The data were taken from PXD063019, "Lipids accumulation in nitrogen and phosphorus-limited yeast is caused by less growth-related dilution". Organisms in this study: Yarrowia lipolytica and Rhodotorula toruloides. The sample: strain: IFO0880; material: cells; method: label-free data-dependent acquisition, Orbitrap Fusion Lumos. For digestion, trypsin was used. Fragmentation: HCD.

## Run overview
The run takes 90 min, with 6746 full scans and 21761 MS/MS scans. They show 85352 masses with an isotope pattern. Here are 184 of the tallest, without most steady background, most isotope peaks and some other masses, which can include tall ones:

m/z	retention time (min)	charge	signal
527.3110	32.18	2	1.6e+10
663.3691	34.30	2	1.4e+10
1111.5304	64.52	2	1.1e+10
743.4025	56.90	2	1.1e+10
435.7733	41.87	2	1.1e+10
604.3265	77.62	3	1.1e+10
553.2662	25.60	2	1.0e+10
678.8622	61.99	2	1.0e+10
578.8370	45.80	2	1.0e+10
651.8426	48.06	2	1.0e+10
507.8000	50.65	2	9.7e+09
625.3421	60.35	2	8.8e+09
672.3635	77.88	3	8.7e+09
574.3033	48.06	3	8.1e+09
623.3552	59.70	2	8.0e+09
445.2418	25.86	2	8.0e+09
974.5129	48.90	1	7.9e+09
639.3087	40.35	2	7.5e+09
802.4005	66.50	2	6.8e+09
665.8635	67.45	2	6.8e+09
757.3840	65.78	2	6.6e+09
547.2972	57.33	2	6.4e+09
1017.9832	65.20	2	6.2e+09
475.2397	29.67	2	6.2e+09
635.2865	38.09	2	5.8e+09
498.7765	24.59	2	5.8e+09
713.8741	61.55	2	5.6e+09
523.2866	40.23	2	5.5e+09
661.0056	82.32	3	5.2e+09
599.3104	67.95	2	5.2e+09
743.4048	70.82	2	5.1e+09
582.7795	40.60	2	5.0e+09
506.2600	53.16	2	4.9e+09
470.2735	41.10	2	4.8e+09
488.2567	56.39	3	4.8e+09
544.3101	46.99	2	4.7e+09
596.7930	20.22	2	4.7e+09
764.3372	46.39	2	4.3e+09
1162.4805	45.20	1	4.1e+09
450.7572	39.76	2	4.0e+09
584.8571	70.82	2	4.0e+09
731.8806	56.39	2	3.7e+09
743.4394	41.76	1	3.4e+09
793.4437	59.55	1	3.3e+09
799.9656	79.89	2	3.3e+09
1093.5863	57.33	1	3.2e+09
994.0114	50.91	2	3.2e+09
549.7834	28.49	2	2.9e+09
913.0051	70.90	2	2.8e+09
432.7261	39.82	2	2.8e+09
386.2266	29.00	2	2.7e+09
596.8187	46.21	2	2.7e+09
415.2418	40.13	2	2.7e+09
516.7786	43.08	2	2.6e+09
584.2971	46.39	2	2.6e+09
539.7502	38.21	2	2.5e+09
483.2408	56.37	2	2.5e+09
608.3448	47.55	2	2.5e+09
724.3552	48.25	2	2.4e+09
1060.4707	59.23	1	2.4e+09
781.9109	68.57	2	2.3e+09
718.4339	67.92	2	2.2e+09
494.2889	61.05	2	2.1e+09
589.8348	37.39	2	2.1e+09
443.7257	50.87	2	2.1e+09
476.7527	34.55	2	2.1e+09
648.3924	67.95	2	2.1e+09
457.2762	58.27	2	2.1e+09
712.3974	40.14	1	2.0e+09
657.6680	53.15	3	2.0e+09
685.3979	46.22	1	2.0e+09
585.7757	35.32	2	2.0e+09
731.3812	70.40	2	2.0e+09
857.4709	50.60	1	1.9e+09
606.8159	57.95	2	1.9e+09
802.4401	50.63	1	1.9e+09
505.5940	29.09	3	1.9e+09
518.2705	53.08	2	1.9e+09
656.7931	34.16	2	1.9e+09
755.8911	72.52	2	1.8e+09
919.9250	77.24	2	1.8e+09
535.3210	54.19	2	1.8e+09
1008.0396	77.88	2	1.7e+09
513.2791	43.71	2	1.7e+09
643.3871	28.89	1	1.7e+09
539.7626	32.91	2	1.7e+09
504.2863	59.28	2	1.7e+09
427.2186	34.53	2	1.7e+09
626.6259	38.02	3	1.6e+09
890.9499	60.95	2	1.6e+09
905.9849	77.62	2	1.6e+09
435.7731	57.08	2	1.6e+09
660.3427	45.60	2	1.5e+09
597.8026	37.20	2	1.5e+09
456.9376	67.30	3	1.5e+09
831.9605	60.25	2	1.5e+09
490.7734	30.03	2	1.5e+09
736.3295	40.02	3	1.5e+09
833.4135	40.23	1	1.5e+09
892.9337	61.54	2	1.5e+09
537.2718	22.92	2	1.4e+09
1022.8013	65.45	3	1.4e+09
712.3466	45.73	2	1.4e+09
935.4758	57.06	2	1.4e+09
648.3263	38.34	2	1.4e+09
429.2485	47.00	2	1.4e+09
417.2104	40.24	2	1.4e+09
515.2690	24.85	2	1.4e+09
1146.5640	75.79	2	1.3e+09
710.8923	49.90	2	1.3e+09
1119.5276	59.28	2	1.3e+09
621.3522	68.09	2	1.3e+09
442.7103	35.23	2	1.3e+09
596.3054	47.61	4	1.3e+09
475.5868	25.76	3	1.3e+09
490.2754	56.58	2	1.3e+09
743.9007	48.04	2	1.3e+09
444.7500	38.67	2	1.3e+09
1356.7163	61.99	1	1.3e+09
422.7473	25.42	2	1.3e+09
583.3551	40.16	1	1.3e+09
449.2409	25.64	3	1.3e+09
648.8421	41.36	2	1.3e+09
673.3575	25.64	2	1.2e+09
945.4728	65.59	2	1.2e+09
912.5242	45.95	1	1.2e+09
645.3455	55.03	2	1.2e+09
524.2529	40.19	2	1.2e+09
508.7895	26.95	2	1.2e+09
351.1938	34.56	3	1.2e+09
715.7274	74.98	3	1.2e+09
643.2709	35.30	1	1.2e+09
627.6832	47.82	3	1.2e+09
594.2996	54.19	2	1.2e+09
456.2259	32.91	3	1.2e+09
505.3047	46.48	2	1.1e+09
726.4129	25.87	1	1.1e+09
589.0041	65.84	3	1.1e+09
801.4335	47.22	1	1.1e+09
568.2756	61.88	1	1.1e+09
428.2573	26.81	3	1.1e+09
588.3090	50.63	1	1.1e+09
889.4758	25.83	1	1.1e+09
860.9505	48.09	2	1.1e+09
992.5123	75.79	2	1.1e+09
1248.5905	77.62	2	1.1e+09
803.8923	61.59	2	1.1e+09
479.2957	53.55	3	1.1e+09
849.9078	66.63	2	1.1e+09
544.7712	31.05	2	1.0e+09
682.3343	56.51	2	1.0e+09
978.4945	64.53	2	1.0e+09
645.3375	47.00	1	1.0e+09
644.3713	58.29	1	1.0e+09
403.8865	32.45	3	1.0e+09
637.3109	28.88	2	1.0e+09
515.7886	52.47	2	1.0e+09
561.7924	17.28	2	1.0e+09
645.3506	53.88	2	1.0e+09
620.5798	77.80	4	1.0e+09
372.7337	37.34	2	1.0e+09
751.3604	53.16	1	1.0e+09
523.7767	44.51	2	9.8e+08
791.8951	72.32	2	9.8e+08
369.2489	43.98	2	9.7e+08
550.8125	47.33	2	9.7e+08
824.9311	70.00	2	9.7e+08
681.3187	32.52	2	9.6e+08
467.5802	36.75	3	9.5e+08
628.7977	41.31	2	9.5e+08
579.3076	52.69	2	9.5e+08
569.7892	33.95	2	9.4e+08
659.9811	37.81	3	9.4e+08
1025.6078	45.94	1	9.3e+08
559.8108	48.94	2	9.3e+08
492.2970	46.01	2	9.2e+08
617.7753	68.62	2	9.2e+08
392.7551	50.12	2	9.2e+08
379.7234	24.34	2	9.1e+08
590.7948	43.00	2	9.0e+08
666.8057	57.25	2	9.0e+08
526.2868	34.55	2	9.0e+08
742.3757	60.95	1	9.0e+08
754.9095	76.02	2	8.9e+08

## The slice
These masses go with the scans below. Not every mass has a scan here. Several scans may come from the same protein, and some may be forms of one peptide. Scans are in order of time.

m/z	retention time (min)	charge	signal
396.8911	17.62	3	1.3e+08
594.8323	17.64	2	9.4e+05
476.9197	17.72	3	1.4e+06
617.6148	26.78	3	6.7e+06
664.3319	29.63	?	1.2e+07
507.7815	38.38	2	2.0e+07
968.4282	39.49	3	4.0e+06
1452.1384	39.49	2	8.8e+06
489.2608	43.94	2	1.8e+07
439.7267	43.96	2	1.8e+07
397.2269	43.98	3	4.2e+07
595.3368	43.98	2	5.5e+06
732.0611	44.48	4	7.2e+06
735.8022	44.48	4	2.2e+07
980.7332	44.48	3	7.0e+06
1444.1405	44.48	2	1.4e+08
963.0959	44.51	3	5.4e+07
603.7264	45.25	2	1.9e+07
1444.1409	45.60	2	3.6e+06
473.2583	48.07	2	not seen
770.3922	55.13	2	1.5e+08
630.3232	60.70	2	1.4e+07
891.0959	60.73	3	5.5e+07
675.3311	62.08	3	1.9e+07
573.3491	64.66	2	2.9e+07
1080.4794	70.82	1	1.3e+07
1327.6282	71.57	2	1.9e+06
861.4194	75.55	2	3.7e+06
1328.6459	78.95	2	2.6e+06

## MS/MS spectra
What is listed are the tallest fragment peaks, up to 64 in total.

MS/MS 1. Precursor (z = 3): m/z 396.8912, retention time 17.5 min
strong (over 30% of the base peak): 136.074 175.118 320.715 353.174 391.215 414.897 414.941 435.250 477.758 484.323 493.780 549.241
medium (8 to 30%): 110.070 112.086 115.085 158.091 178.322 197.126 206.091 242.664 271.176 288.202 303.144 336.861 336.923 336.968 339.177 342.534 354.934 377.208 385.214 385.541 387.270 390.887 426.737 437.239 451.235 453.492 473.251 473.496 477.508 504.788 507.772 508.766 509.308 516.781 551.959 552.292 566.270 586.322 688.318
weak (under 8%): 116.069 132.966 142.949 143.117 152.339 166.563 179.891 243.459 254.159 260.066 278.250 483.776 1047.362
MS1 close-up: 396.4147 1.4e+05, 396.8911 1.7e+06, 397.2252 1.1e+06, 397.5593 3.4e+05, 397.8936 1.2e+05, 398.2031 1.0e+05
Best candidate: YRNDRPVLR (almost certain)
Source protein: BY PROTMAP: gi|342321263|gb|EGU13197.1| Ribosomal protein S8 [Rhodotorula glutinis ATCC 204091] (FGENESH: predicted gene_9.433, A0A0K3CPW4)
Explained peaks:
m/z 175.12: y1
m/z 288.20: y2
m/z 387.27: y3
m/z 484.32: y4
m/z 242.66: y4²⁺
m/z 320.72: y5²⁺
m/z 435.25: y7²⁺
m/z 342.53: y8³⁺
m/z 549.24: b4
m/z 353.17: b5²⁺
m/z 451.24: b7²⁺
m/z 507.77: b8²⁺
m/z 158.09: y1-NH3
m/z 271.18: y2-NH3
m/z 426.74: y7-NH3²⁺
m/z 504.79: y8-NH3²⁺
m/z 303.14: b2-NH3
m/z 688.32: b5-NH3
m/z 390.89: prec-H2O³⁺
m/z 391.22: prec-NH3³⁺
m/z 197.13: PV internal
m/z 254.16: RP internal
m/z 112.09: immonium R-NH3
m/z 136.07: immonium Y

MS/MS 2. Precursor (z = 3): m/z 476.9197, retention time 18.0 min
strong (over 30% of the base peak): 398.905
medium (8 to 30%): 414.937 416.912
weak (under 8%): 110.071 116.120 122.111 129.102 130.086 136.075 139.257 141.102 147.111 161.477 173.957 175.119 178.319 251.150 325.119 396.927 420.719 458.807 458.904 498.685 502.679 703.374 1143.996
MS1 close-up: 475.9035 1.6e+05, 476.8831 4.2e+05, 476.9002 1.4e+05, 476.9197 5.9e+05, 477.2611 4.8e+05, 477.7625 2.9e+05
Best candidate: unidentified

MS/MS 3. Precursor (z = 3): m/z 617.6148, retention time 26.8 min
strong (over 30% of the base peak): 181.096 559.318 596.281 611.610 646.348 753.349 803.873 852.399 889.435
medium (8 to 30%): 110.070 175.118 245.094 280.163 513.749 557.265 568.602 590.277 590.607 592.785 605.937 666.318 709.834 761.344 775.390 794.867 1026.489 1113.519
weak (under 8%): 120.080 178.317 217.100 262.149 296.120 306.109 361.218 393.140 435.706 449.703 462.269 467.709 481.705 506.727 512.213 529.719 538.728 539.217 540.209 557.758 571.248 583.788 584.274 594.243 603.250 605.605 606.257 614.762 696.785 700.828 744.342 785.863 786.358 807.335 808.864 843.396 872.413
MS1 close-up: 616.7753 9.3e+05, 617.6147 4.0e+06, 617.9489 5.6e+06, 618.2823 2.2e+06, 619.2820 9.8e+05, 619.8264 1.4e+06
Best candidate: M[Oxidation]PTSSFASHNESPTVSR (almost certain)
Source protein: BY PROTMAP: gi|472583341|gb|EMS20984.1| ribonuclease III [Rhodosporidium toruloides NP11] gi|647401870|emb|CDR48225.1| RHTO0S16e03950g1_1 [Rhodosporidium toruloides] (FGENESH: predicted gene_2.170, A0A0K3C9D9)
Explained peaks:
m/z 175.12: y1
m/z 262.15: y2
m/z 361.22: y3
m/z 462.27: y4
m/z 559.32: y5
m/z 280.16: y5²⁺
m/z 646.35: y6
m/z 775.39: y7
m/z 889.44: y8
m/z 1026.49: y9
m/z 513.75: y9²⁺
m/z 1113.52: y10
m/z 557.27: y10²⁺
m/z 592.79: y11²⁺
m/z 666.32: y12²⁺
m/z 709.83: y13²⁺
m/z 753.35: y14²⁺
m/z 803.87: y15²⁺
m/z 852.40: y16²⁺
m/z 568.60: y16³⁺
m/z 245.09: b2
m/z 481.71: b9²⁺
m/z 538.73: b10²⁺
m/z 603.25: b11²⁺
m/z 872.41: y8-NH3
m/z 584.27: y11-NH3²⁺
m/z 700.83: y13-H2O²⁺
m/z 744.34: y14-H2O²⁺
m/z 794.87: y15-H2O²⁺
m/z 843.40: y16-H2O²⁺
m/z 181.10: b2-CH4SO
m/z 761.34: b8-CH4SO
m/z 807.34: b8-H2O
m/z 529.72: b10-H2O²⁺
m/z 594.24: b11-H2O²⁺
m/z 217.10: a2
m/z 596.28: prec-CH4SO³⁺
m/z 611.61: prec-H2O³⁺
m/z 110.07: immonium H
m/z 120.08: immonium F

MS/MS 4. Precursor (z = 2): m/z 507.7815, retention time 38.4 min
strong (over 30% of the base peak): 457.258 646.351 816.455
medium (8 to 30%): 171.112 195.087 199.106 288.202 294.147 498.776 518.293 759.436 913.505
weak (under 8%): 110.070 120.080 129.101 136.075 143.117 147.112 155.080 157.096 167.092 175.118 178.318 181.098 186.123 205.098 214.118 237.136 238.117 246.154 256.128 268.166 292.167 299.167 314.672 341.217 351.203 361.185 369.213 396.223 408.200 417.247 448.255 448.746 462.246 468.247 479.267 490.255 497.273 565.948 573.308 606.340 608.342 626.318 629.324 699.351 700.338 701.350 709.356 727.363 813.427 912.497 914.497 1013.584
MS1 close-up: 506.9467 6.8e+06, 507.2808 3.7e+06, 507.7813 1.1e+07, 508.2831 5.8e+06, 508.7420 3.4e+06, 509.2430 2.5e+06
Best candidate: TPGLQTELR (almost certain)
Source protein: LIM zinc-binding domain-containing protein (FGENESH: predicted gene_12.286, A0A0K3CP62)
Explained peaks:
m/z 175.12: y1
m/z 288.20: y2
m/z 417.25: y3
m/z 518.29: y4
m/z 646.35: y5
m/z 759.44: y6
m/z 816.46: y7
m/z 913.51: y8
m/z 457.26: y8²⁺
m/z 199.11: b2
m/z 256.13: b3
m/z 369.21: b4
m/z 497.27: b5
m/z 727.36: b7
m/z 629.32: y5-NH3
m/z 314.67: y5-H2O²⁺
m/z 448.26: y8-H2O²⁺
m/z 448.75: y8-NH3²⁺
m/z 181.10: b2-H2O
m/z 238.12: b3-H2O
m/z 351.20: b4-H2O
m/z 479.27: b5-H2O
m/z 709.36: b7-H2O
m/z 171.11: a2
m/z 341.22: a4
m/z 498.78: prec-H2O²⁺
m/z 155.08: PG internal
m/z 268.17: PGL internal
m/z 396.22: PGLQ internal

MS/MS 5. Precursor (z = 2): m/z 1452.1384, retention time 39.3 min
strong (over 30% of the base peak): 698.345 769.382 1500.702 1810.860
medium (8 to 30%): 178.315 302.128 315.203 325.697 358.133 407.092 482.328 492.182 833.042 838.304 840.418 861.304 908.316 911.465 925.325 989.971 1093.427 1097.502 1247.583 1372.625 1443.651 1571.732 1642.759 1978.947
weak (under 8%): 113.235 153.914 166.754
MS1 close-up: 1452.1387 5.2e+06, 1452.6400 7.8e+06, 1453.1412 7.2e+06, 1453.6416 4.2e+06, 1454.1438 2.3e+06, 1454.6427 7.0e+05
Best candidate: M[Oxidation]FDGAGNESPAPAAAGASTSGEAAAPNGDAPK (highly likely)
Source protein: BY PROTMAP: gi|472586535|gb|EMS24054.1| PWWP domain contaning protein [Rhodosporidium toruloides NP11] gi|647397938|emb|CDR41385.1| RHTO0S06e01376g1_1 [Rhodosporidium toruloides] (FGENESH: predicted gene_2.57, A0A0K3C8S0)
Explained peaks:
m/z 315.20: y3
m/z 698.35: y7
m/z 769.38: y8
m/z 840.42: y9
m/z 911.47: y10
m/z 1097.50: y12
m/z 1372.63: y15
m/z 1443.65: y16
m/z 1500.70: y17
m/z 1571.73: y18
m/z 1642.76: y19
m/z 1810.86: y21
m/z 1978.95: y23
m/z 989.97: y23²⁺
m/z 1247.58: y29²⁺
m/z 838.30: b8
m/z 925.33: b9
m/z 1093.43: b11
m/z 908.32: b9-NH3
m/z 358.13: NGDA internal

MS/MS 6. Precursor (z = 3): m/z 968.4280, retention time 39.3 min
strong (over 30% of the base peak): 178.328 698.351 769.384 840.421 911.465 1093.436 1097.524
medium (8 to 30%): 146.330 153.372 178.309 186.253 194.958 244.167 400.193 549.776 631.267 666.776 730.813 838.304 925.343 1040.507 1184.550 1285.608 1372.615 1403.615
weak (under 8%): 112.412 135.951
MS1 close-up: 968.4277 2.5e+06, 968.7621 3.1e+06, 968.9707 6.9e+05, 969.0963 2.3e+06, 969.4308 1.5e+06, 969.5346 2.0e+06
The same neutral mass as scan 5, in a different charge state and at about the same time. Shared peaks include scan 5's b9, b11, y7, y8, y9, y10, y12 and y15.
Best candidate: M[Oxidation]FDGAGNESPAPAAAGASTSGEAAAPNGDAPK (highly likely)
Source protein: BY PROTMAP: gi|472586535|gb|EMS24054.1| PWWP domain contaning protein [Rhodosporidium toruloides NP11] gi|647397938|emb|CDR41385.1| RHTO0S06e01376g1_1 [Rhodosporidium toruloides] (FGENESH: predicted gene_2.57, A0A0K3C8S0)
Explained peaks:
m/z 244.17: y2
m/z 698.35: y7
m/z 769.38: y8
m/z 840.42: y9
m/z 911.47: y10
m/z 1040.51: y11
m/z 1097.52: y12
m/z 1184.55: y13
m/z 1285.61: y14
m/z 1372.62: y15
m/z 838.30: b8
m/z 925.34: b9
m/z 1093.44: b11
m/z 1403.62: b15

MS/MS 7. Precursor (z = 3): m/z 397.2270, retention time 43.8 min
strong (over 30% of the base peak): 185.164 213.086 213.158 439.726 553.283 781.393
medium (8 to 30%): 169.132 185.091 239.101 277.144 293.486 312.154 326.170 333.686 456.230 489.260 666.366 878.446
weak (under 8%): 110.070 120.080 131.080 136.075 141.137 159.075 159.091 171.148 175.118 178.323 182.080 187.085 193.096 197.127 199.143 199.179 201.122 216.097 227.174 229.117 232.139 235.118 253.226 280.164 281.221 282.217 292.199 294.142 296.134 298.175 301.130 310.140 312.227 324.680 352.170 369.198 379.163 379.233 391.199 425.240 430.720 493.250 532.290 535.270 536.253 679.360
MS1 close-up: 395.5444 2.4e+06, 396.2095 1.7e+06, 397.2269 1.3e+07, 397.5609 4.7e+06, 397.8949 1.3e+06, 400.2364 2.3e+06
Best candidate: VIVPDLPSHGR (almost certain)
Source protein: Lysophospholipase (FGENESH: predicted gene_5.359, A0A0K3CDG8)
Explained peaks:
m/z 175.12: y1
m/z 232.14: y2
m/z 369.20: y3
m/z 456.23: y4
m/z 553.28: y5
m/z 277.14: y5²⁺
m/z 666.37: y6
m/z 333.69: y6²⁺
m/z 781.39: y7
m/z 391.20: y7²⁺
m/z 878.45: y8
m/z 439.73: y8²⁺
m/z 293.49: y8³⁺
m/z 489.26: y9²⁺
m/z 213.16: b2
m/z 312.23: b3
m/z 352.17: y3-NH3
m/z 535.27: y5-H2O
m/z 536.25: y5-NH3
m/z 324.68: y6-H2O²⁺
m/z 430.72: y8-H2O²⁺
m/z 185.16: a2
m/z 169.13: VP-CO internal
m/z 185.09: PS internal
m/z 197.13: VP internal
m/z 201.12: DL-CO internal
m/z 213.09: PD internal
m/z 229.12: DL internal
m/z 280.16: LPS-H2O internal
m/z 298.18: LPS internal
m/z 312.15: VPD internal
m/z 326.17: PDL internal
m/z 425.24: IVPD internal
m/z 110.07: immonium H

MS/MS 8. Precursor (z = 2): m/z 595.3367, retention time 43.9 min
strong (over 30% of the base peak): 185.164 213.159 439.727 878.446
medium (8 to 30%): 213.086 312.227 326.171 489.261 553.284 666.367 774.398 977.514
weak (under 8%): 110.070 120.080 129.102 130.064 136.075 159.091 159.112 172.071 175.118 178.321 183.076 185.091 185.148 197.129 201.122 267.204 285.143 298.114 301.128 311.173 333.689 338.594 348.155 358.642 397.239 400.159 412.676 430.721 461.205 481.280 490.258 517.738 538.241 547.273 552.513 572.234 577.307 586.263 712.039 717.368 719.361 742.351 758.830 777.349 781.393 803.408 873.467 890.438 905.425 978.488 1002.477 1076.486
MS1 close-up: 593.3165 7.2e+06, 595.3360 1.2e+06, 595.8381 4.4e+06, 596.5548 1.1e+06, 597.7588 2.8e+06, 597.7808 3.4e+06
Same neutral mass as scan 7, at another charge and at about the same time. The peaks in common include that scan's y1, y5, y6, y6²⁺, y7, y8, y8²⁺ and y9²⁺.
Best candidate: VIVPDLPSHGR (almost certain)
Source protein: Lysophospholipase (FGENESH: predicted gene_5.359, A0A0K3CDG8)
Explained peaks:
m/z 175.12: y1
m/z 553.28: y5
m/z 666.37: y6
m/z 333.69: y6²⁺
m/z 781.39: y7
m/z 878.45: y8
m/z 439.73: y8²⁺
m/z 977.51: y9
m/z 489.26: y9²⁺
m/z 213.16: b2
m/z 312.23: b3
m/z 430.72: y8-H2O²⁺
m/z 185.16: a2
m/z 185.09: PS internal
m/z 197.13: VP internal
m/z 213.09: PD internal
m/z 326.17: PDL internal
m/z 110.07: immonium H

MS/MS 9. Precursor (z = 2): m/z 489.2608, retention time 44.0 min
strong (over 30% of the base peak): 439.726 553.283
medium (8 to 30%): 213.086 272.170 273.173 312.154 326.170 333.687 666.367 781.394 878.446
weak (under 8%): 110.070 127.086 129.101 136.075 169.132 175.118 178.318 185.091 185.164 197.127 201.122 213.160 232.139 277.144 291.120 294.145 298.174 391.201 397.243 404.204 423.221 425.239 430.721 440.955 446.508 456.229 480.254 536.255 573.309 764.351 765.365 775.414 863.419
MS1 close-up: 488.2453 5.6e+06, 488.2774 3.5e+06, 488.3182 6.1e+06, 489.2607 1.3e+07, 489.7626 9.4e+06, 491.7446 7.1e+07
Relative to scan 8, the neutral mass is about 212.15 Da lighter. Shared peaks include scan 8's y1, y5, y6, y6²⁺, y7, y8 and y8²⁺.
Best candidate: VPDLPSHGR (almost certain)
Source protein: Lysophospholipase (FGENESH: predicted gene_5.359, A0A0K3CDG8)
Explained peaks:
m/z 175.12: y1
m/z 232.14: y2
m/z 456.23: y4
m/z 553.28: y5
m/z 277.14: y5²⁺
m/z 666.37: y6
m/z 333.69: y6²⁺
m/z 781.39: y7
m/z 391.20: y7²⁺
m/z 878.45: y8
m/z 439.73: y8²⁺
m/z 197.13: b2
m/z 312.15: b3
m/z 425.24: b4
m/z 536.26: y5-NH3
m/z 430.72: y8-H2O²⁺
m/z 294.15: b3-H2O
m/z 169.13: a2
m/z 397.24: a4
m/z 480.25: prec-H2O²⁺
m/z 185.09: PS internal
m/z 213.09: PD internal
m/z 298.17: LPS internal
m/z 326.17: PDL internal
m/z 423.22: PDLP internal
m/z 110.07: immonium H

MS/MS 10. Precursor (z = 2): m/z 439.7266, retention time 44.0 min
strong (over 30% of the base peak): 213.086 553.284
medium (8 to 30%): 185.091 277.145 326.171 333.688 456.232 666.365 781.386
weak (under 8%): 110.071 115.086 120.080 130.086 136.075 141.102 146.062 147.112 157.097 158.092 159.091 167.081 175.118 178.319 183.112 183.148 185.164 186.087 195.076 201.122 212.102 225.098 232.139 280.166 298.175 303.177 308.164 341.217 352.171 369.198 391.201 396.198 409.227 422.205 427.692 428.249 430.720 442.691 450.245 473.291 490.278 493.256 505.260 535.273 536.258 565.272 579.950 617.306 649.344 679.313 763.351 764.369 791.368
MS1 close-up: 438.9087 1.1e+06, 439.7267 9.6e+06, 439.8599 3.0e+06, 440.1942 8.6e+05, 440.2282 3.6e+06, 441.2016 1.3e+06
Against scan 9, the neutral mass is about 99.07 Da lighter. The two peak together, so the shorter may have broken off the longer in the ion source. The peaks in common include scan 9's y2, y4, y5, y5²⁺, y6, y6²⁺, y7 and y7²⁺. Shifted by that mass: that scan's b3 to 213.09 (b2 here), b4 to 326.17 (b3 here).
Best candidate: PDLPSHGR (almost certain)
Source protein: Lysophospholipase (FGENESH: predicted gene_5.359, A0A0K3CDG8)
Explained peaks:
m/z 175.12: y1
m/z 232.14: y2
m/z 369.20: y3
m/z 456.23: y4
m/z 553.28: y5
m/z 277.15: y5²⁺
m/z 666.37: y6
m/z 333.69: y6²⁺
m/z 781.39: y7
m/z 391.20: y7²⁺
m/z 213.09: b2
m/z 326.17: b3
m/z 158.09: y1-NH3
m/z 352.17: y3-NH3
m/z 535.27: y5-H2O
m/z 536.26: y5-NH3
m/z 649.34: y6-NH3
m/z 764.37: y7-NH3
m/z 195.08: b2-H2O
m/z 308.16: b3-H2O
m/z 185.09: a2
m/z 298.18: a3
m/z 430.72: prec-H2O²⁺
m/z 225.10: SH internal
m/z 110.07: immonium H

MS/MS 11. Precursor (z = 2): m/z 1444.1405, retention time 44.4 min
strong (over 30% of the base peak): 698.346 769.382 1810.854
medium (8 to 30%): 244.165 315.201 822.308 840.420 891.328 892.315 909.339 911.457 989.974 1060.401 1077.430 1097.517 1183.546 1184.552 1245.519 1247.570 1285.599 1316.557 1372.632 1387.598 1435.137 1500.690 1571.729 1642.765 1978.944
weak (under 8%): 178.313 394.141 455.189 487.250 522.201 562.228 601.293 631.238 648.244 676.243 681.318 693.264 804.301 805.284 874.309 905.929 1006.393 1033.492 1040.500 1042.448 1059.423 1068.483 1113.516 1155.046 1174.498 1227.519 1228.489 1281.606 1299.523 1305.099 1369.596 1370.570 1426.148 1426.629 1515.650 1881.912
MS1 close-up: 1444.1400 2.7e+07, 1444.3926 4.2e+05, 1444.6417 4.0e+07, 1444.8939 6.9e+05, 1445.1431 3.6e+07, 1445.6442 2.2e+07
Relative to scan 6, the neutral mass is about 16.00 Da lighter. Recurring here: that scan's y8, y9, y10, y11, y12, y13, y14 and y15. Moved by the same mass: that scan's b8 to 822.31, b9 to 909.34, b11 to 1077.43, b15 to 1387.60.
Best candidate: MFDGAGNESPAPAAAGASTSGEAAAPNGDAPK (almost certain)
Source protein: BY PROTMAP: gi|472586535|gb|EMS24054.1| PWWP domain contaning protein [Rhodosporidium toruloides NP11] gi|647397938|emb|CDR41385.1| RHTO0S06e01376g1_1 [Rhodosporidium toruloides] (FGENESH: predicted gene_2.57, A0A0K3C8S0)
Explained peaks:
m/z 244.17: y2
m/z 315.20: y3
m/z 487.25: y5
m/z 601.29: y6
m/z 698.35: y7
m/z 769.38: y8
m/z 840.42: y9
m/z 911.46: y10
m/z 1040.50: y11
m/z 1097.52: y12
m/z 1184.55: y13
m/z 1285.60: y14
m/z 1372.63: y15
m/z 1500.69: y17
m/z 1571.73: y18
m/z 1642.77: y19
m/z 1810.85: y21
m/z 905.93: y21²⁺
m/z 1978.94: y23
m/z 989.97: y23²⁺
m/z 1033.49: y24²⁺
m/z 1183.55: y27²⁺
m/z 1247.57: y29²⁺
m/z 1305.10: y30²⁺
m/z 394.14: b3
m/z 522.20: b5
m/z 693.26: b7
m/z 822.31: b8
m/z 909.34: b9
m/z 1006.39: b10
m/z 1077.43: b11
m/z 1245.52: b13
m/z 1316.56: b14
m/z 1387.60: b15
m/z 1515.65: b17
m/z 681.32: y7-NH3
m/z 676.24: b7-NH3
m/z 804.30: b8-H2O
m/z 805.28: b8-NH3
m/z 891.33: b9-H2O
m/z 892.32: b9-NH3
m/z 1059.42: b11-H2O
m/z 1060.40: b11-NH3
m/z 1227.52: b13-H2O
m/z 1228.49: b13-NH3
m/z 1299.52: b14-NH3
m/z 1370.57: b15-NH3
m/z 1435.14: prec-H2O²⁺
m/z 455.19: PNGDA internal

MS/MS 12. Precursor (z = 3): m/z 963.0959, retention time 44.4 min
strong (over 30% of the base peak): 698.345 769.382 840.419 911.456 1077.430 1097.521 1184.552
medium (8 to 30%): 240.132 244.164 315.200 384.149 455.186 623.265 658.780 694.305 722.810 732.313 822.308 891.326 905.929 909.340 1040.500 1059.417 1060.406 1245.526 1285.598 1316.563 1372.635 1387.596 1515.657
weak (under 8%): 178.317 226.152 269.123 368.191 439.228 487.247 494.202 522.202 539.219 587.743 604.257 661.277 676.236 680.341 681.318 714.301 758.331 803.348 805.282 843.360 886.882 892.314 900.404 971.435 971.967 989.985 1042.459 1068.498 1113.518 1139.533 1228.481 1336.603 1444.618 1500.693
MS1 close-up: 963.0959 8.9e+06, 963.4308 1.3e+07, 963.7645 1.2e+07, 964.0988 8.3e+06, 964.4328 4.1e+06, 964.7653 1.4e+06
Same neutral mass as scan 11, at another charge and at about the same time. Recurring here: that scan's y11, y12, y13, y14, y15, y17, y21²⁺ and y23²⁺.
Best candidate: MFDGAGNESPAPAAAGASTSGEAAAPNGDAPK (almost certain)
Source protein: BY PROTMAP: gi|472586535|gb|EMS24054.1| PWWP domain contaning protein [Rhodosporidium toruloides NP11] gi|647397938|emb|CDR41385.1| RHTO0S06e01376g1_1 [Rhodosporidium toruloides] (FGENESH: predicted gene_2.57, A0A0K3C8S0)
Explained peaks:
m/z 244.16: y2
m/z 315.20: y3
m/z 487.25: y5
m/z 698.35: y7
m/z 769.38: y8
m/z 840.42: y9
m/z 911.46: y10
m/z 1040.50: y11
m/z 1097.52: y12
m/z 1184.55: y13
m/z 1285.60: y14
m/z 1372.64: y15
m/z 1500.69: y17
m/z 905.93: y21²⁺
m/z 989.99: y23²⁺
m/z 522.20: b5
m/z 822.31: b8
m/z 909.34: b9
m/z 1077.43: b11
m/z 1245.53: b13
m/z 1316.56: b14
m/z 1387.60: b15
m/z 1444.62: b16
m/z 1515.66: b17
m/z 680.34: y7-H2O
m/z 681.32: y7-NH3
m/z 676.24: b7-NH3
m/z 805.28: b8-NH3
m/z 891.33: b9-H2O
m/z 892.31: b9-NH3
m/z 1059.42: b11-H2O
m/z 1060.41: b11-NH3
m/z 1228.48: b13-NH3
m/z 240.13: APA internal
m/z 269.12: PNG internal
m/z 368.19: PAAAG internal
m/z 384.15: PNGD internal
m/z 439.23: PAAAGA internal
m/z 455.19: PNGDA internal

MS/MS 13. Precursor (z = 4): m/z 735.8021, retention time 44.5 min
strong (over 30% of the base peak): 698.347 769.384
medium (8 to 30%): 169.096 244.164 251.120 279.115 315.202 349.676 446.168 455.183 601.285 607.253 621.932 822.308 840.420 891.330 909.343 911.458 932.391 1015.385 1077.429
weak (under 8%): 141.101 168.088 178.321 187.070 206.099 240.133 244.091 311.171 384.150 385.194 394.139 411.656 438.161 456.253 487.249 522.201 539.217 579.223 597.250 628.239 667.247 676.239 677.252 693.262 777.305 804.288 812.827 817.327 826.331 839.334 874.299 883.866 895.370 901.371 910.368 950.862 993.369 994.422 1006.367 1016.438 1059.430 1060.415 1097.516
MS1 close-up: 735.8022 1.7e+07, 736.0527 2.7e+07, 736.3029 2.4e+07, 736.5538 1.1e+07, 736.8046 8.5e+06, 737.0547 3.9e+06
Against scan 11, this peptide measures about 52.91 Da heavier. Recurring here: scan 11's y2, y3, y5, y6, y7, y8, y9 and y10. Moved by the same mass, divided by the ion's charge: scan 11's y21²⁺ to 932.39, y23²⁺ to 1016.44.
Best candidate: MFDGAGNESPAPAAAGASTSGEAAAPNGDAPK + an iron(III) ion in place of three protons (+52.911 Da) (site open) (highly likely)
Source protein: BY PROTMAP: gi|472586535|gb|EMS24054.1| PWWP domain contaning protein [Rhodosporidium toruloides NP11] gi|647397938|emb|CDR41385.1| RHTO0S06e01376g1_1 [Rhodosporidium toruloides] (FGENESH: predicted gene_2.57, A0A0K3C8S0)
Explained peaks:
m/z 244.16: y2
m/z 315.20: y3
m/z 487.25: y5
m/z 601.29: y6
m/z 698.35: y7
m/z 349.68: y7²⁺
m/z 769.38: y8
m/z 385.19: y8²⁺
m/z 840.42: y9
m/z 911.46: y10
m/z 777.31: y17²⁺
m/z 812.83: y18²⁺
m/z 883.87: y20²⁺
m/z 932.39: y21²⁺
m/z 1016.44: y23²⁺
m/z 279.12: b2
m/z 394.14: b3
m/z 522.20: b5
m/z 579.22: b6
m/z 693.26: b7
m/z 822.31: b8
m/z 909.34: b9
m/z 1077.43: b11
m/z 839.33: y19-H2O²⁺
m/z 676.24: b7-NH3
m/z 804.29: b8-H2O
m/z 891.33: b9-H2O
m/z 1059.43: b11-H2O
m/z 1060.42: b11-NH3
m/z 251.12: a2
m/z 141.10: PA-CO internal
m/z 169.10: PA internal
m/z 187.07: DA internal
m/z 240.13: APA internal
m/z 244.09: NE internal
m/z 311.17: APAA internal
m/z 384.15: PNGD internal

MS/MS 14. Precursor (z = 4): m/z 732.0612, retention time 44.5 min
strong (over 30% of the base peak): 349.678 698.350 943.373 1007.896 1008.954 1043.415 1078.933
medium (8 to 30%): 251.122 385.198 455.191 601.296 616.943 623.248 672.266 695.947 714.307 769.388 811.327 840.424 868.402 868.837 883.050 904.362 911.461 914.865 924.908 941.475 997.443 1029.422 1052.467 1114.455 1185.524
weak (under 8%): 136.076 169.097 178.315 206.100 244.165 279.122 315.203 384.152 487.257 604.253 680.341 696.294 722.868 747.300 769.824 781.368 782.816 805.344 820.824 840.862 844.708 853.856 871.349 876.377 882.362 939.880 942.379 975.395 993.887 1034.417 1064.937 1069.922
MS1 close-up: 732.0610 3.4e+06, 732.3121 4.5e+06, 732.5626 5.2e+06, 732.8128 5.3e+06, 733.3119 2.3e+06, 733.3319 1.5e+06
Best candidate: MFDGAGNESPAPAAAGASTSGEAAAPNGDAPK plus a calcium ion in place of two protons (+37.947 Da), site not determined (about even)
Source protein: BY PROTMAP: gi|472586535|gb|EMS24054.1| PWWP domain contaning protein [Rhodosporidium toruloides NP11] gi|647397938|emb|CDR41385.1| RHTO0S06e01376g1_1 [Rhodosporidium toruloides] (FGENESH: predicted gene_2.57, A0A0K3C8S0), if the peptide is right
Explained peaks:
m/z 244.17: y2
m/z 315.20: y3
m/z 487.26: y5
m/z 601.30: y6
m/z 698.35: y7
m/z 349.68: y7²⁺
m/z 769.39: y8
m/z 385.20: y8²⁺
m/z 840.42: y9
m/z 911.46: y10
m/z 769.82: y17²⁺
m/z 805.34: y18²⁺
m/z 840.86: y19²⁺
m/z 876.38: y20²⁺
m/z 924.91: y21²⁺
m/z 1008.95: y23²⁺
m/z 1052.47: y24²⁺
m/z 680.34: y7-H2O
m/z 251.12: a2
m/z 384.15: PNGD internal
m/z 455.19: PNGDA internal

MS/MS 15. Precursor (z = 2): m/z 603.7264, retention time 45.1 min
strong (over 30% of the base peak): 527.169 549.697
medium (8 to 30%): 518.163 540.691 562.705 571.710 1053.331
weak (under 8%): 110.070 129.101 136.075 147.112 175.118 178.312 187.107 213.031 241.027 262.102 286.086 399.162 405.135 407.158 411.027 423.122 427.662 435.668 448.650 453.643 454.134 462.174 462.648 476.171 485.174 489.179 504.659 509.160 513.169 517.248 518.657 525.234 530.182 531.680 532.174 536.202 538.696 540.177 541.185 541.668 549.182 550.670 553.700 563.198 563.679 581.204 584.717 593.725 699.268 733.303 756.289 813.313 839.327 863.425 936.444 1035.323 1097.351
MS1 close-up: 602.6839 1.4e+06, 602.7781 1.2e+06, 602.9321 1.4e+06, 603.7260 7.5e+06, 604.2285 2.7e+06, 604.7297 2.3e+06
Best candidate: none found

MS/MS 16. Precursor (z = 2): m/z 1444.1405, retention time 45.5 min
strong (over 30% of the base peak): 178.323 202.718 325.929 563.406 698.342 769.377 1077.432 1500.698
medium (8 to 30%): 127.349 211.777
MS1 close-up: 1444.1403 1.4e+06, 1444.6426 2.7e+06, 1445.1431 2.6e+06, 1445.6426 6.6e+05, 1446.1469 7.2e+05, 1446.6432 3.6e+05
Same precursor as scan 11. The peaks in common include scan 11's b11, y7, y8 and y17.
Best candidate: MFDGAGNESPAPAAAGASTSGEAAAPNGDAPK (about even)
Source protein: BY PROTMAP: gi|472586535|gb|EMS24054.1| PWWP domain contaning protein [Rhodosporidium toruloides NP11] gi|647397938|emb|CDR41385.1| RHTO0S06e01376g1_1 [Rhodosporidium toruloides] (FGENESH: predicted gene_2.57, A0A0K3C8S0), if the peptide is right
Explained peaks:
m/z 698.34: y7
m/z 769.38: y8
m/z 1500.70: y17
m/z 1077.43: b11

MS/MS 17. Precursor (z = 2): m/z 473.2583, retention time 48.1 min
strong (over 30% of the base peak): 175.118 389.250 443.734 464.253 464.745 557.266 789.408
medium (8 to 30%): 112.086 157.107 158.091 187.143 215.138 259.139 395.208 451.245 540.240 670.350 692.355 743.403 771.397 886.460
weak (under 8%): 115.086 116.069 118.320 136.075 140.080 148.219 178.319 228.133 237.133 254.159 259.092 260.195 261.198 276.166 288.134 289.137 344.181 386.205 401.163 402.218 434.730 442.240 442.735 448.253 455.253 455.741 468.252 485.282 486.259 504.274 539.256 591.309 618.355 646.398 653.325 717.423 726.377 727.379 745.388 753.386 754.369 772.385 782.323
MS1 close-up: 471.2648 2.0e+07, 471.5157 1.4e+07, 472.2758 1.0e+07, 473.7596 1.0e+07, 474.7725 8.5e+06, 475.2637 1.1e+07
Best candidate: no confident match

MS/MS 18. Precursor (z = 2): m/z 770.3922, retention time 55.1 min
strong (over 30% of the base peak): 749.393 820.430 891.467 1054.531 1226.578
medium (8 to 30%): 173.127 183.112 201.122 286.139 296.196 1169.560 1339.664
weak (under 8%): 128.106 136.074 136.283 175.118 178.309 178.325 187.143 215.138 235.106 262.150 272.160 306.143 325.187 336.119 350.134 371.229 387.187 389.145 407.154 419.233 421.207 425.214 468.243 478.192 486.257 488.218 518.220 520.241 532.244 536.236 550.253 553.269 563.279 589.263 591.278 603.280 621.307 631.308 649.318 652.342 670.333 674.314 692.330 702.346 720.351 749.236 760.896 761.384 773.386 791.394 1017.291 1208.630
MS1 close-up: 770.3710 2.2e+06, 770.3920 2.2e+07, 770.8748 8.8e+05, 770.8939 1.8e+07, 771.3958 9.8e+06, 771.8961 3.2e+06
Best candidate: VTLGDYAAPVQYSR (almost certain)
Source protein: BY PROTMAP: gi|342318996|gb|EGU10948.1| Translin [Rhodotorula glutinis ATCC 204091] (FGENESH: predicted gene_14.154, A0A0K3CP27)
Explained peaks:
m/z 175.12: y1
m/z 262.15: y2
m/z 425.21: y3
m/z 553.27: y4
m/z 652.34: y5
m/z 749.39: y6
m/z 820.43: y7
m/z 891.47: y8
m/z 1054.53: y9
m/z 1169.56: y10
m/z 1226.58: y11
m/z 1339.66: y12
m/z 670.33: y12²⁺
m/z 201.12: b2
m/z 371.23: b4
m/z 486.26: b5
m/z 649.32: b6
m/z 720.35: b7
m/z 791.39: b8
m/z 183.11: b2-H2O
m/z 296.20: b3-H2O
m/z 468.24: b5-H2O
m/z 631.31: b6-H2O
m/z 702.35: b7-H2O
m/z 773.39: b8-H2O
m/z 173.13: a2
m/z 761.38: prec-H2O²⁺
m/z 187.14: TL-CO internal
m/z 215.14: TL internal
m/z 235.11: YA internal
m/z 272.16: TLG internal
m/z 286.14: LGD internal
m/z 306.14: YAA internal
m/z 325.19: PVQ internal
m/z 336.12: GDY internal
m/z 350.13: DYA internal
m/z 387.19: TLGD internal
m/z 407.15: GDYA internal
m/z 136.07: immonium Y

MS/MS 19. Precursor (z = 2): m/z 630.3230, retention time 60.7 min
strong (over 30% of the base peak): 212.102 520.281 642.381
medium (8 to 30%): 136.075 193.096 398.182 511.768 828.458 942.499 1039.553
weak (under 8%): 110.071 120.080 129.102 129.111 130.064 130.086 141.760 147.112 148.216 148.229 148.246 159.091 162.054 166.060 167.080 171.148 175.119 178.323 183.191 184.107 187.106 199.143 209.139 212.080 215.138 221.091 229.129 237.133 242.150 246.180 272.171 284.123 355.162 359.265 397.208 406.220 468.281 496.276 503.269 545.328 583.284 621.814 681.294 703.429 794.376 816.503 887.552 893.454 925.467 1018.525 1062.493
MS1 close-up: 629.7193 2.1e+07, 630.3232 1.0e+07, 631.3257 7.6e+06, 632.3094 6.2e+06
Best candidate: GYPNWPGQ[Deamidated]IVK (highly likely)
Source protein: BY PROTMAP: gi|472586535|gb|EMS24054.1| PWWP domain contaning protein [Rhodosporidium toruloides NP11] gi|647397938|emb|CDR41385.1| RHTO0S06e01376g1_1 [Rhodosporidium toruloides] (FGENESH: predicted gene_2.57, A0A0K3C8S0)
Explained peaks:
m/z 147.11: y1
m/z 246.18: y2
m/z 359.27: y3
m/z 545.33: y5
m/z 642.38: y6
m/z 828.46: y7
m/z 942.50: y8
m/z 1039.55: y9
m/z 520.28: y9²⁺
m/z 221.09: b2
m/z 129.10: y1-H2O
m/z 130.09: y1-NH3
m/z 406.22: y7-NH3²⁺
m/z 925.47: y8-NH3
m/z 511.77: y9-NH3²⁺
m/z 193.10: a2
m/z 621.81: prec-NH3²⁺
m/z 184.11: PN-CO internal
m/z 212.10: PN internal
m/z 284.12: PGQ[Deamidated] internal
m/z 397.21: PGQ[Deamidated]I internal
m/z 398.18: PNW internal
m/z 496.28: PGQ[Deamidated]IV internal
m/z 681.29: PNWPGQ[Deamidated] internal
m/z 136.08: immonium Y
m/z 159.09: immonium W

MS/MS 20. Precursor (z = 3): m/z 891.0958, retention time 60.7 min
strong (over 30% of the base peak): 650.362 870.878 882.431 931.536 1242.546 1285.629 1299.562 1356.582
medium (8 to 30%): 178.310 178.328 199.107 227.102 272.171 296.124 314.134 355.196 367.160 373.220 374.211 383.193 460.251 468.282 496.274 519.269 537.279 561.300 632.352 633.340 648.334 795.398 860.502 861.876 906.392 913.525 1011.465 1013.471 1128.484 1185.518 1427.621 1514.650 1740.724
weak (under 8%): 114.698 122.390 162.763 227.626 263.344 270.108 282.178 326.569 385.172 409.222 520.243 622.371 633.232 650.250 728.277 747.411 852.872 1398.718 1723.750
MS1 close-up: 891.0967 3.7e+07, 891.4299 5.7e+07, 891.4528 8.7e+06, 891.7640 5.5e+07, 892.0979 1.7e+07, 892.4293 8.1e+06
Best candidate: QLHSAIPIAPESAGGGGDMSFSTSTPR (almost certain)
Source protein: BY PROTMAP: gi|472583341|gb|EMS20984.1| ribonuclease III [Rhodosporidium toruloides NP11] gi|647401870|emb|CDR48225.1| RHTO0S16e03950g1_1 [Rhodosporidium toruloides] (FGENESH: predicted gene_2.170, A0A0K3C9D9)
Explained peaks:
m/z 272.17: y2
m/z 373.22: y3
m/z 460.25: y4
m/z 561.30: y5
m/z 648.33: y6
m/z 795.40: y7
m/z 882.43: y8
m/z 1013.47: y9
m/z 1185.52: y11
m/z 1242.55: y12
m/z 1299.56: y13
m/z 1356.58: y14
m/z 1427.62: y15
m/z 1514.65: y16
m/z 870.88: y18²⁺
m/z 906.39: y19²⁺
m/z 1011.47: y21²⁺
m/z 537.28: b5
m/z 650.36: b6
m/z 747.41: b7
m/z 374.21: b7²⁺
m/z 860.50: b8
m/z 931.54: b9
m/z 861.88: y18-H2O²⁺
m/z 519.27: b5-H2O
m/z 632.35: b6-H2O
m/z 633.34: b6-NH3
m/z 913.53: b9-H2O
m/z 622.37: a6
m/z 199.11: TP internal
m/z 227.10: PE internal
m/z 296.12: PES-H2O internal
m/z 314.13: PES internal
m/z 385.17: APES internal
m/z 409.22: LHSA internal
Probable second peptide in the scan: GPDILPATEGLEEGSPAK, charge 2, m/z 890.95; its peaks: b3 270.11, b4 383.19, b5 496.27, y13 1285.63, y14 1398.72

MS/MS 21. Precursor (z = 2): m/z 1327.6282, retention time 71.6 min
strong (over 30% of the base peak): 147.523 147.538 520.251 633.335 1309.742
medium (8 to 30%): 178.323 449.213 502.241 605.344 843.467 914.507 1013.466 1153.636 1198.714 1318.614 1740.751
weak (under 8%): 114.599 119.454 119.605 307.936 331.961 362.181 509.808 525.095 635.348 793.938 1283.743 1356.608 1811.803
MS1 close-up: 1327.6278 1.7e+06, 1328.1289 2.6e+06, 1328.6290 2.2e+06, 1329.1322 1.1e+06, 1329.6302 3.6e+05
Against scan 20, the neutral mass is about 17.02 Da lighter. The peaks in common include that scan's y9. Shifted by that mass: scan 20's b5 to 520.25, b6 to 633.34, b8 to 843.47, b9 to 914.51.
Best candidate: [Gln->pyro-Glu]-QLHSAIPIAPESAGGGGDMSFSTSTPR (highly likely)
Source protein: BY PROTMAP: gi|472583341|gb|EMS20984.1| ribonuclease III [Rhodosporidium toruloides NP11] gi|647401870|emb|CDR48225.1| RHTO0S16e03950g1_1 [Rhodosporidium toruloides] (FGENESH: predicted gene_2.170, A0A0K3C9D9)
Explained peaks:
m/z 1013.47: y9
m/z 1740.75: y18
m/z 1811.80: y19
m/z 362.18: b3
m/z 449.21: b4
m/z 520.25: b5
m/z 633.34: b6
m/z 843.47: b8
m/z 914.51: b9
m/z 502.24: b5-H2O
m/z 605.34: a6
m/z 1318.61: prec-H2O²⁺

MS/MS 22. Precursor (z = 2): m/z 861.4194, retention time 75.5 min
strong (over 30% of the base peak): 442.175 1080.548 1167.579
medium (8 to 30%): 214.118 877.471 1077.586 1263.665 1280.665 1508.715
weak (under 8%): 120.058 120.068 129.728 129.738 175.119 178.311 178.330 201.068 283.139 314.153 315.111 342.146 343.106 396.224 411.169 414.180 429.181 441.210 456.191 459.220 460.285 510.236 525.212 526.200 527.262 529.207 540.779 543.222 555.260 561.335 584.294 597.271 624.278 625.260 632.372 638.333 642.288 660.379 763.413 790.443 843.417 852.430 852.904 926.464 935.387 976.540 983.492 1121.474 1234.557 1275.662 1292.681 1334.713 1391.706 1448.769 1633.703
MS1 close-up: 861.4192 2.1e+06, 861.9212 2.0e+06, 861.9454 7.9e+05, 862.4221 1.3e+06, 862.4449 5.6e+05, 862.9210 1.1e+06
Best candidate: VNC[Nethylmaleimide]ISPGYMATALTR (almost certain)
Source protein: D-arabinitol 2-dehydrogenase (AAT19DRAFT_9990, A0A2T0A1L0)
Explained peaks:
m/z 175.12: y1
m/z 460.29: y4
m/z 561.34: y5
m/z 632.37: y6
m/z 763.41: y7
m/z 926.46: y8
m/z 983.49: y9
m/z 1080.55: y10
m/z 540.78: y10²⁺
m/z 1167.58: y11
m/z 584.29: y11²⁺
m/z 1280.67: y12
m/z 1508.72: y13
m/z 214.12: b2
m/z 442.18: b3
m/z 555.26: b4
m/z 642.29: b5
m/z 624.28: b5-H2O
m/z 625.26: b5-NH3
m/z 414.18: a3
m/z 527.26: a4
m/z 852.90: prec-NH3²⁺
m/z 314.15: C[Nethylmaleimide]I-CO internal
m/z 315.11: NC[Nethylmaleimide]-CO internal
m/z 342.15: C[Nethylmaleimide]I internal
m/z 343.11: NC[Nethylmaleimide] internal
m/z 411.17: C[Nethylmaleimide]IS-H2O internal
m/z 429.18: C[Nethylmaleimide]IS internal
m/z 456.19: NC[Nethylmaleimide]I internal
m/z 543.22: NC[Nethylmaleimide]IS internal
Probable second peptide in the scan: TTAGGAWTVSTTAAATVR, charge 2, m/z 861.44; its peaks: b6 459.22, y8 790.44, y9 877.47, y10 976.54, y11 1077.59, y12 1263.67

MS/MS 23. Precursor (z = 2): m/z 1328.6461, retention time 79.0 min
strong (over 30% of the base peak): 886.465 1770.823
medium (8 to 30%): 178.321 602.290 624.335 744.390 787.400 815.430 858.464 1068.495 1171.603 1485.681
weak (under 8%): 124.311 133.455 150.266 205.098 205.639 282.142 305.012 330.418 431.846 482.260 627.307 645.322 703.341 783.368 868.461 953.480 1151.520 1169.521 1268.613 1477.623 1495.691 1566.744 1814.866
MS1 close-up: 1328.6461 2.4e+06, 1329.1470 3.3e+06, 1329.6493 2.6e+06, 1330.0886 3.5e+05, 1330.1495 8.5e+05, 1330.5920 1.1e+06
Best candidate: AAPPSSLYVPSTPSQGGAGIDTPSAAAW (highly likely)
Source protein: BY PROTMAP: gi|472583341|gb|EMS20984.1| ribonuclease III [Rhodosporidium toruloides NP11] gi|647401870|emb|CDR48225.1| RHTO0S16e03950g1_1 [Rhodosporidium toruloides] (FGENESH: predicted gene_2.170, A0A0K3C9D9)
Explained peaks:
m/z 205.10: y1
m/z 602.29: y6
m/z 703.34: y7
m/z 1485.68: y16
m/z 1770.82: y19
m/z 624.34: b7
m/z 787.40: b8
m/z 886.47: b9
m/z 1171.60: b12
m/z 868.46: b9-H2O
m/z 482.26: PPSSL internal
m/z 645.32: PPSSLY internal

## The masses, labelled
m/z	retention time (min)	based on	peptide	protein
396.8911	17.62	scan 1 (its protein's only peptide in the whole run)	YRNDRPVLR	BY PROTMAP: gi|342321263|gb|EGU13197.1| Ribosomal protein S8 [Rhodotorula glutinis ATCC 204091] (A0A0K3CPW4) (rests on one peptide)
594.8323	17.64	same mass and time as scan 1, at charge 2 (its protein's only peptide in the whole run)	YRNDRPVLR	BY PROTMAP: gi|342321263|gb|EGU13197.1| Ribosomal protein S8 [Rhodotorula glutinis ATCC 204091] (A0A0K3CPW4) (rests on one peptide)
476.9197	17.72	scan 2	unknown	-
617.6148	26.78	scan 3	M[Oxidation]PTSSFASHNESPTVSR	BY PROTMAP: gi|472583341|gb|EMS20984.1| ribonuclease III [Rhodosporidium toruloides NP11] gi|647401870|emb|CDR48225.1| RHTO0S16e03950g1_1 [Rhodosporidium toruloides] (A0A0K3C9D9)
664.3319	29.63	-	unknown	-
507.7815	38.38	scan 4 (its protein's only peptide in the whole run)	TPGLQTELR	LIM zinc-binding domain-containing protein (A0A0K3CP62) (rests on one peptide)
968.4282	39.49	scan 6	M[Oxidation]FDGAGNESPAPAAAGASTSGEAAAPNGDAPK	BY PROTMAP: gi|472586535|gb|EMS24054.1| PWWP domain contaning protein [Rhodosporidium toruloides NP11] gi|647397938|emb|CDR41385.1| RHTO0S06e01376g1_1 [Rhodosporidium toruloides] (A0A0K3C8S0)
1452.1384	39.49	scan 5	M[Oxidation]FDGAGNESPAPAAAGASTSGEAAAPNGDAPK	BY PROTMAP: gi|472586535|gb|EMS24054.1| PWWP domain contaning protein [Rhodosporidium toruloides NP11] gi|647397938|emb|CDR41385.1| RHTO0S06e01376g1_1 [Rhodosporidium toruloides] (A0A0K3C8S0)
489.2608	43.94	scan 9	VPDLPSHGR	Lysophospholipase (A0A0K3CDG8)
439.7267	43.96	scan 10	PDLPSHGR	Lysophospholipase (A0A0K3CDG8)
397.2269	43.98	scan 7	VIVPDLPSHGR	Lysophospholipase (A0A0K3CDG8)
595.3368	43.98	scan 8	VIVPDLPSHGR	Lysophospholipase (A0A0K3CDG8)
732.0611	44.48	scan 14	MFDGAGNESPAPAAAGASTSGEAAAPNGDAPK plus a calcium ion in place of two protons (+37.947 Da), site not determined (only a guess)	BY PROTMAP: gi|472586535|gb|EMS24054.1| PWWP domain contaning protein [Rhodosporidium toruloides NP11] gi|647397938|emb|CDR41385.1| RHTO0S06e01376g1_1 [Rhodosporidium toruloides] (A0A0K3C8S0), if the peptide is right
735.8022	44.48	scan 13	MFDGAGNESPAPAAAGASTSGEAAAPNGDAPK with an iron(III) ion in place of three protons (+52.911 Da); the site is not settled	BY PROTMAP: gi|472586535|gb|EMS24054.1| PWWP domain contaning protein [Rhodosporidium toruloides NP11] gi|647397938|emb|CDR41385.1| RHTO0S06e01376g1_1 [Rhodosporidium toruloides] (A0A0K3C8S0)
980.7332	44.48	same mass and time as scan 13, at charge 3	MFDGAGNESPAPAAAGASTSGEAAAPNGDAPK plus an iron(III) ion in place of three protons (+52.911 Da), site not determined	BY PROTMAP: gi|472586535|gb|EMS24054.1| PWWP domain contaning protein [Rhodosporidium toruloides NP11] gi|647397938|emb|CDR41385.1| RHTO0S06e01376g1_1 [Rhodosporidium toruloides] (A0A0K3C8S0)
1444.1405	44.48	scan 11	MFDGAGNESPAPAAAGASTSGEAAAPNGDAPK	BY PROTMAP: gi|472586535|gb|EMS24054.1| PWWP domain contaning protein [Rhodosporidium toruloides NP11] gi|647397938|emb|CDR41385.1| RHTO0S06e01376g1_1 [Rhodosporidium toruloides] (A0A0K3C8S0)
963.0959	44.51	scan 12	MFDGAGNESPAPAAAGASTSGEAAAPNGDAPK	BY PROTMAP: gi|472586535|gb|EMS24054.1| PWWP domain contaning protein [Rhodosporidium toruloides NP11] gi|647397938|emb|CDR41385.1| RHTO0S06e01376g1_1 [Rhodosporidium toruloides] (A0A0K3C8S0)
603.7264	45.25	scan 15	unknown	-
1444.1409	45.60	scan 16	MFDGAGNESPAPAAAGASTSGEAAAPNGDAPK (uncertain)	BY PROTMAP: gi|472586535|gb|EMS24054.1| PWWP domain contaning protein [Rhodosporidium toruloides NP11] gi|647397938|emb|CDR41385.1| RHTO0S06e01376g1_1 [Rhodosporidium toruloides] (A0A0K3C8S0), if the peptide is right
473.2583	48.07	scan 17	unknown	-
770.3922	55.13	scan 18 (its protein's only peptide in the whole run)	VTLGDYAAPVQYSR	BY PROTMAP: gi|342318996|gb|EGU10948.1| Translin [Rhodotorula glutinis ATCC 204091] (A0A0K3CP27) (rests on one peptide)
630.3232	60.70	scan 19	GYPNWPGQ[Deamidated]IVK	BY PROTMAP: gi|472586535|gb|EMS24054.1| PWWP domain contaning protein [Rhodosporidium toruloides NP11] gi|647397938|emb|CDR41385.1| RHTO0S06e01376g1_1 [Rhodosporidium toruloides] (A0A0K3C8S0)
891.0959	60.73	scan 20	QLHSAIPIAPESAGGGGDMSFSTSTPR	BY PROTMAP: gi|472583341|gb|EMS20984.1| ribonuclease III [Rhodosporidium toruloides NP11] gi|647401870|emb|CDR48225.1| RHTO0S16e03950g1_1 [Rhodosporidium toruloides] (A0A0K3C9D9)
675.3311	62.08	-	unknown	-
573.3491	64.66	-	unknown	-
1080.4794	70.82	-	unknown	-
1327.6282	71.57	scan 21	[Gln->pyro-Glu]-QLHSAIPIAPESAGGGGDMSFSTSTPR	BY PROTMAP: gi|472583341|gb|EMS20984.1| ribonuclease III [Rhodosporidium toruloides NP11] gi|647401870|emb|CDR48225.1| RHTO0S16e03950g1_1 [Rhodosporidium toruloides] (A0A0K3C9D9)
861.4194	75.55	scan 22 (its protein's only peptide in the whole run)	VNC[Nethylmaleimide]ISPGYMATALTR	D-arabinitol 2-dehydrogenase (A0A2T0A1L0) (rests on one peptide)
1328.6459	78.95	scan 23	AAPPSSLYVPSTPSQGGAGIDTPSAAAW	BY PROTMAP: gi|472583341|gb|EMS20984.1| ribonuclease III [Rhodosporidium toruloides NP11] gi|647401870|emb|CDR48225.1| RHTO0S16e03950g1_1 [Rhodosporidium toruloides] (A0A0K3C9D9)

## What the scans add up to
- Scans 3, 20, 21 and 23: 3 peptides of BY PROTMAP: gi|472583341|gb|EMS20984.1| ribonuclease III [Rhodosporidium toruloides NP11] gi|647401870|emb|CDR48225.1| RHTO0S16e03950g1_1 [Rhodosporidium toruloides] (FGENESH: predicted gene_2.170, A0A0K3C9D9). These scans cover residues 47-91 and 147-173 of its 540 residues.
- Scans 5, 6, 11, 12, 13 and 19: 2 peptides of BY PROTMAP: gi|472586535|gb|EMS24054.1| PWWP domain contaning protein [Rhodosporidium toruloides NP11] gi|647397938|emb|CDR41385.1| RHTO0S06e01376g1_1 [Rhodosporidium toruloides] (FGENESH: predicted gene_2.57, A0A0K3C8S0). These scans cover residues 31-41 and 283-314 of its 384 residues. Scans 14 and 16 may belong here too.
- Scans 7, 8, 9 and 10: 3 peptides of Lysophospholipase (FGENESH: predicted gene_5.359, A0A0K3CDG8). These scans cover residues 119-129 of its 374 residues.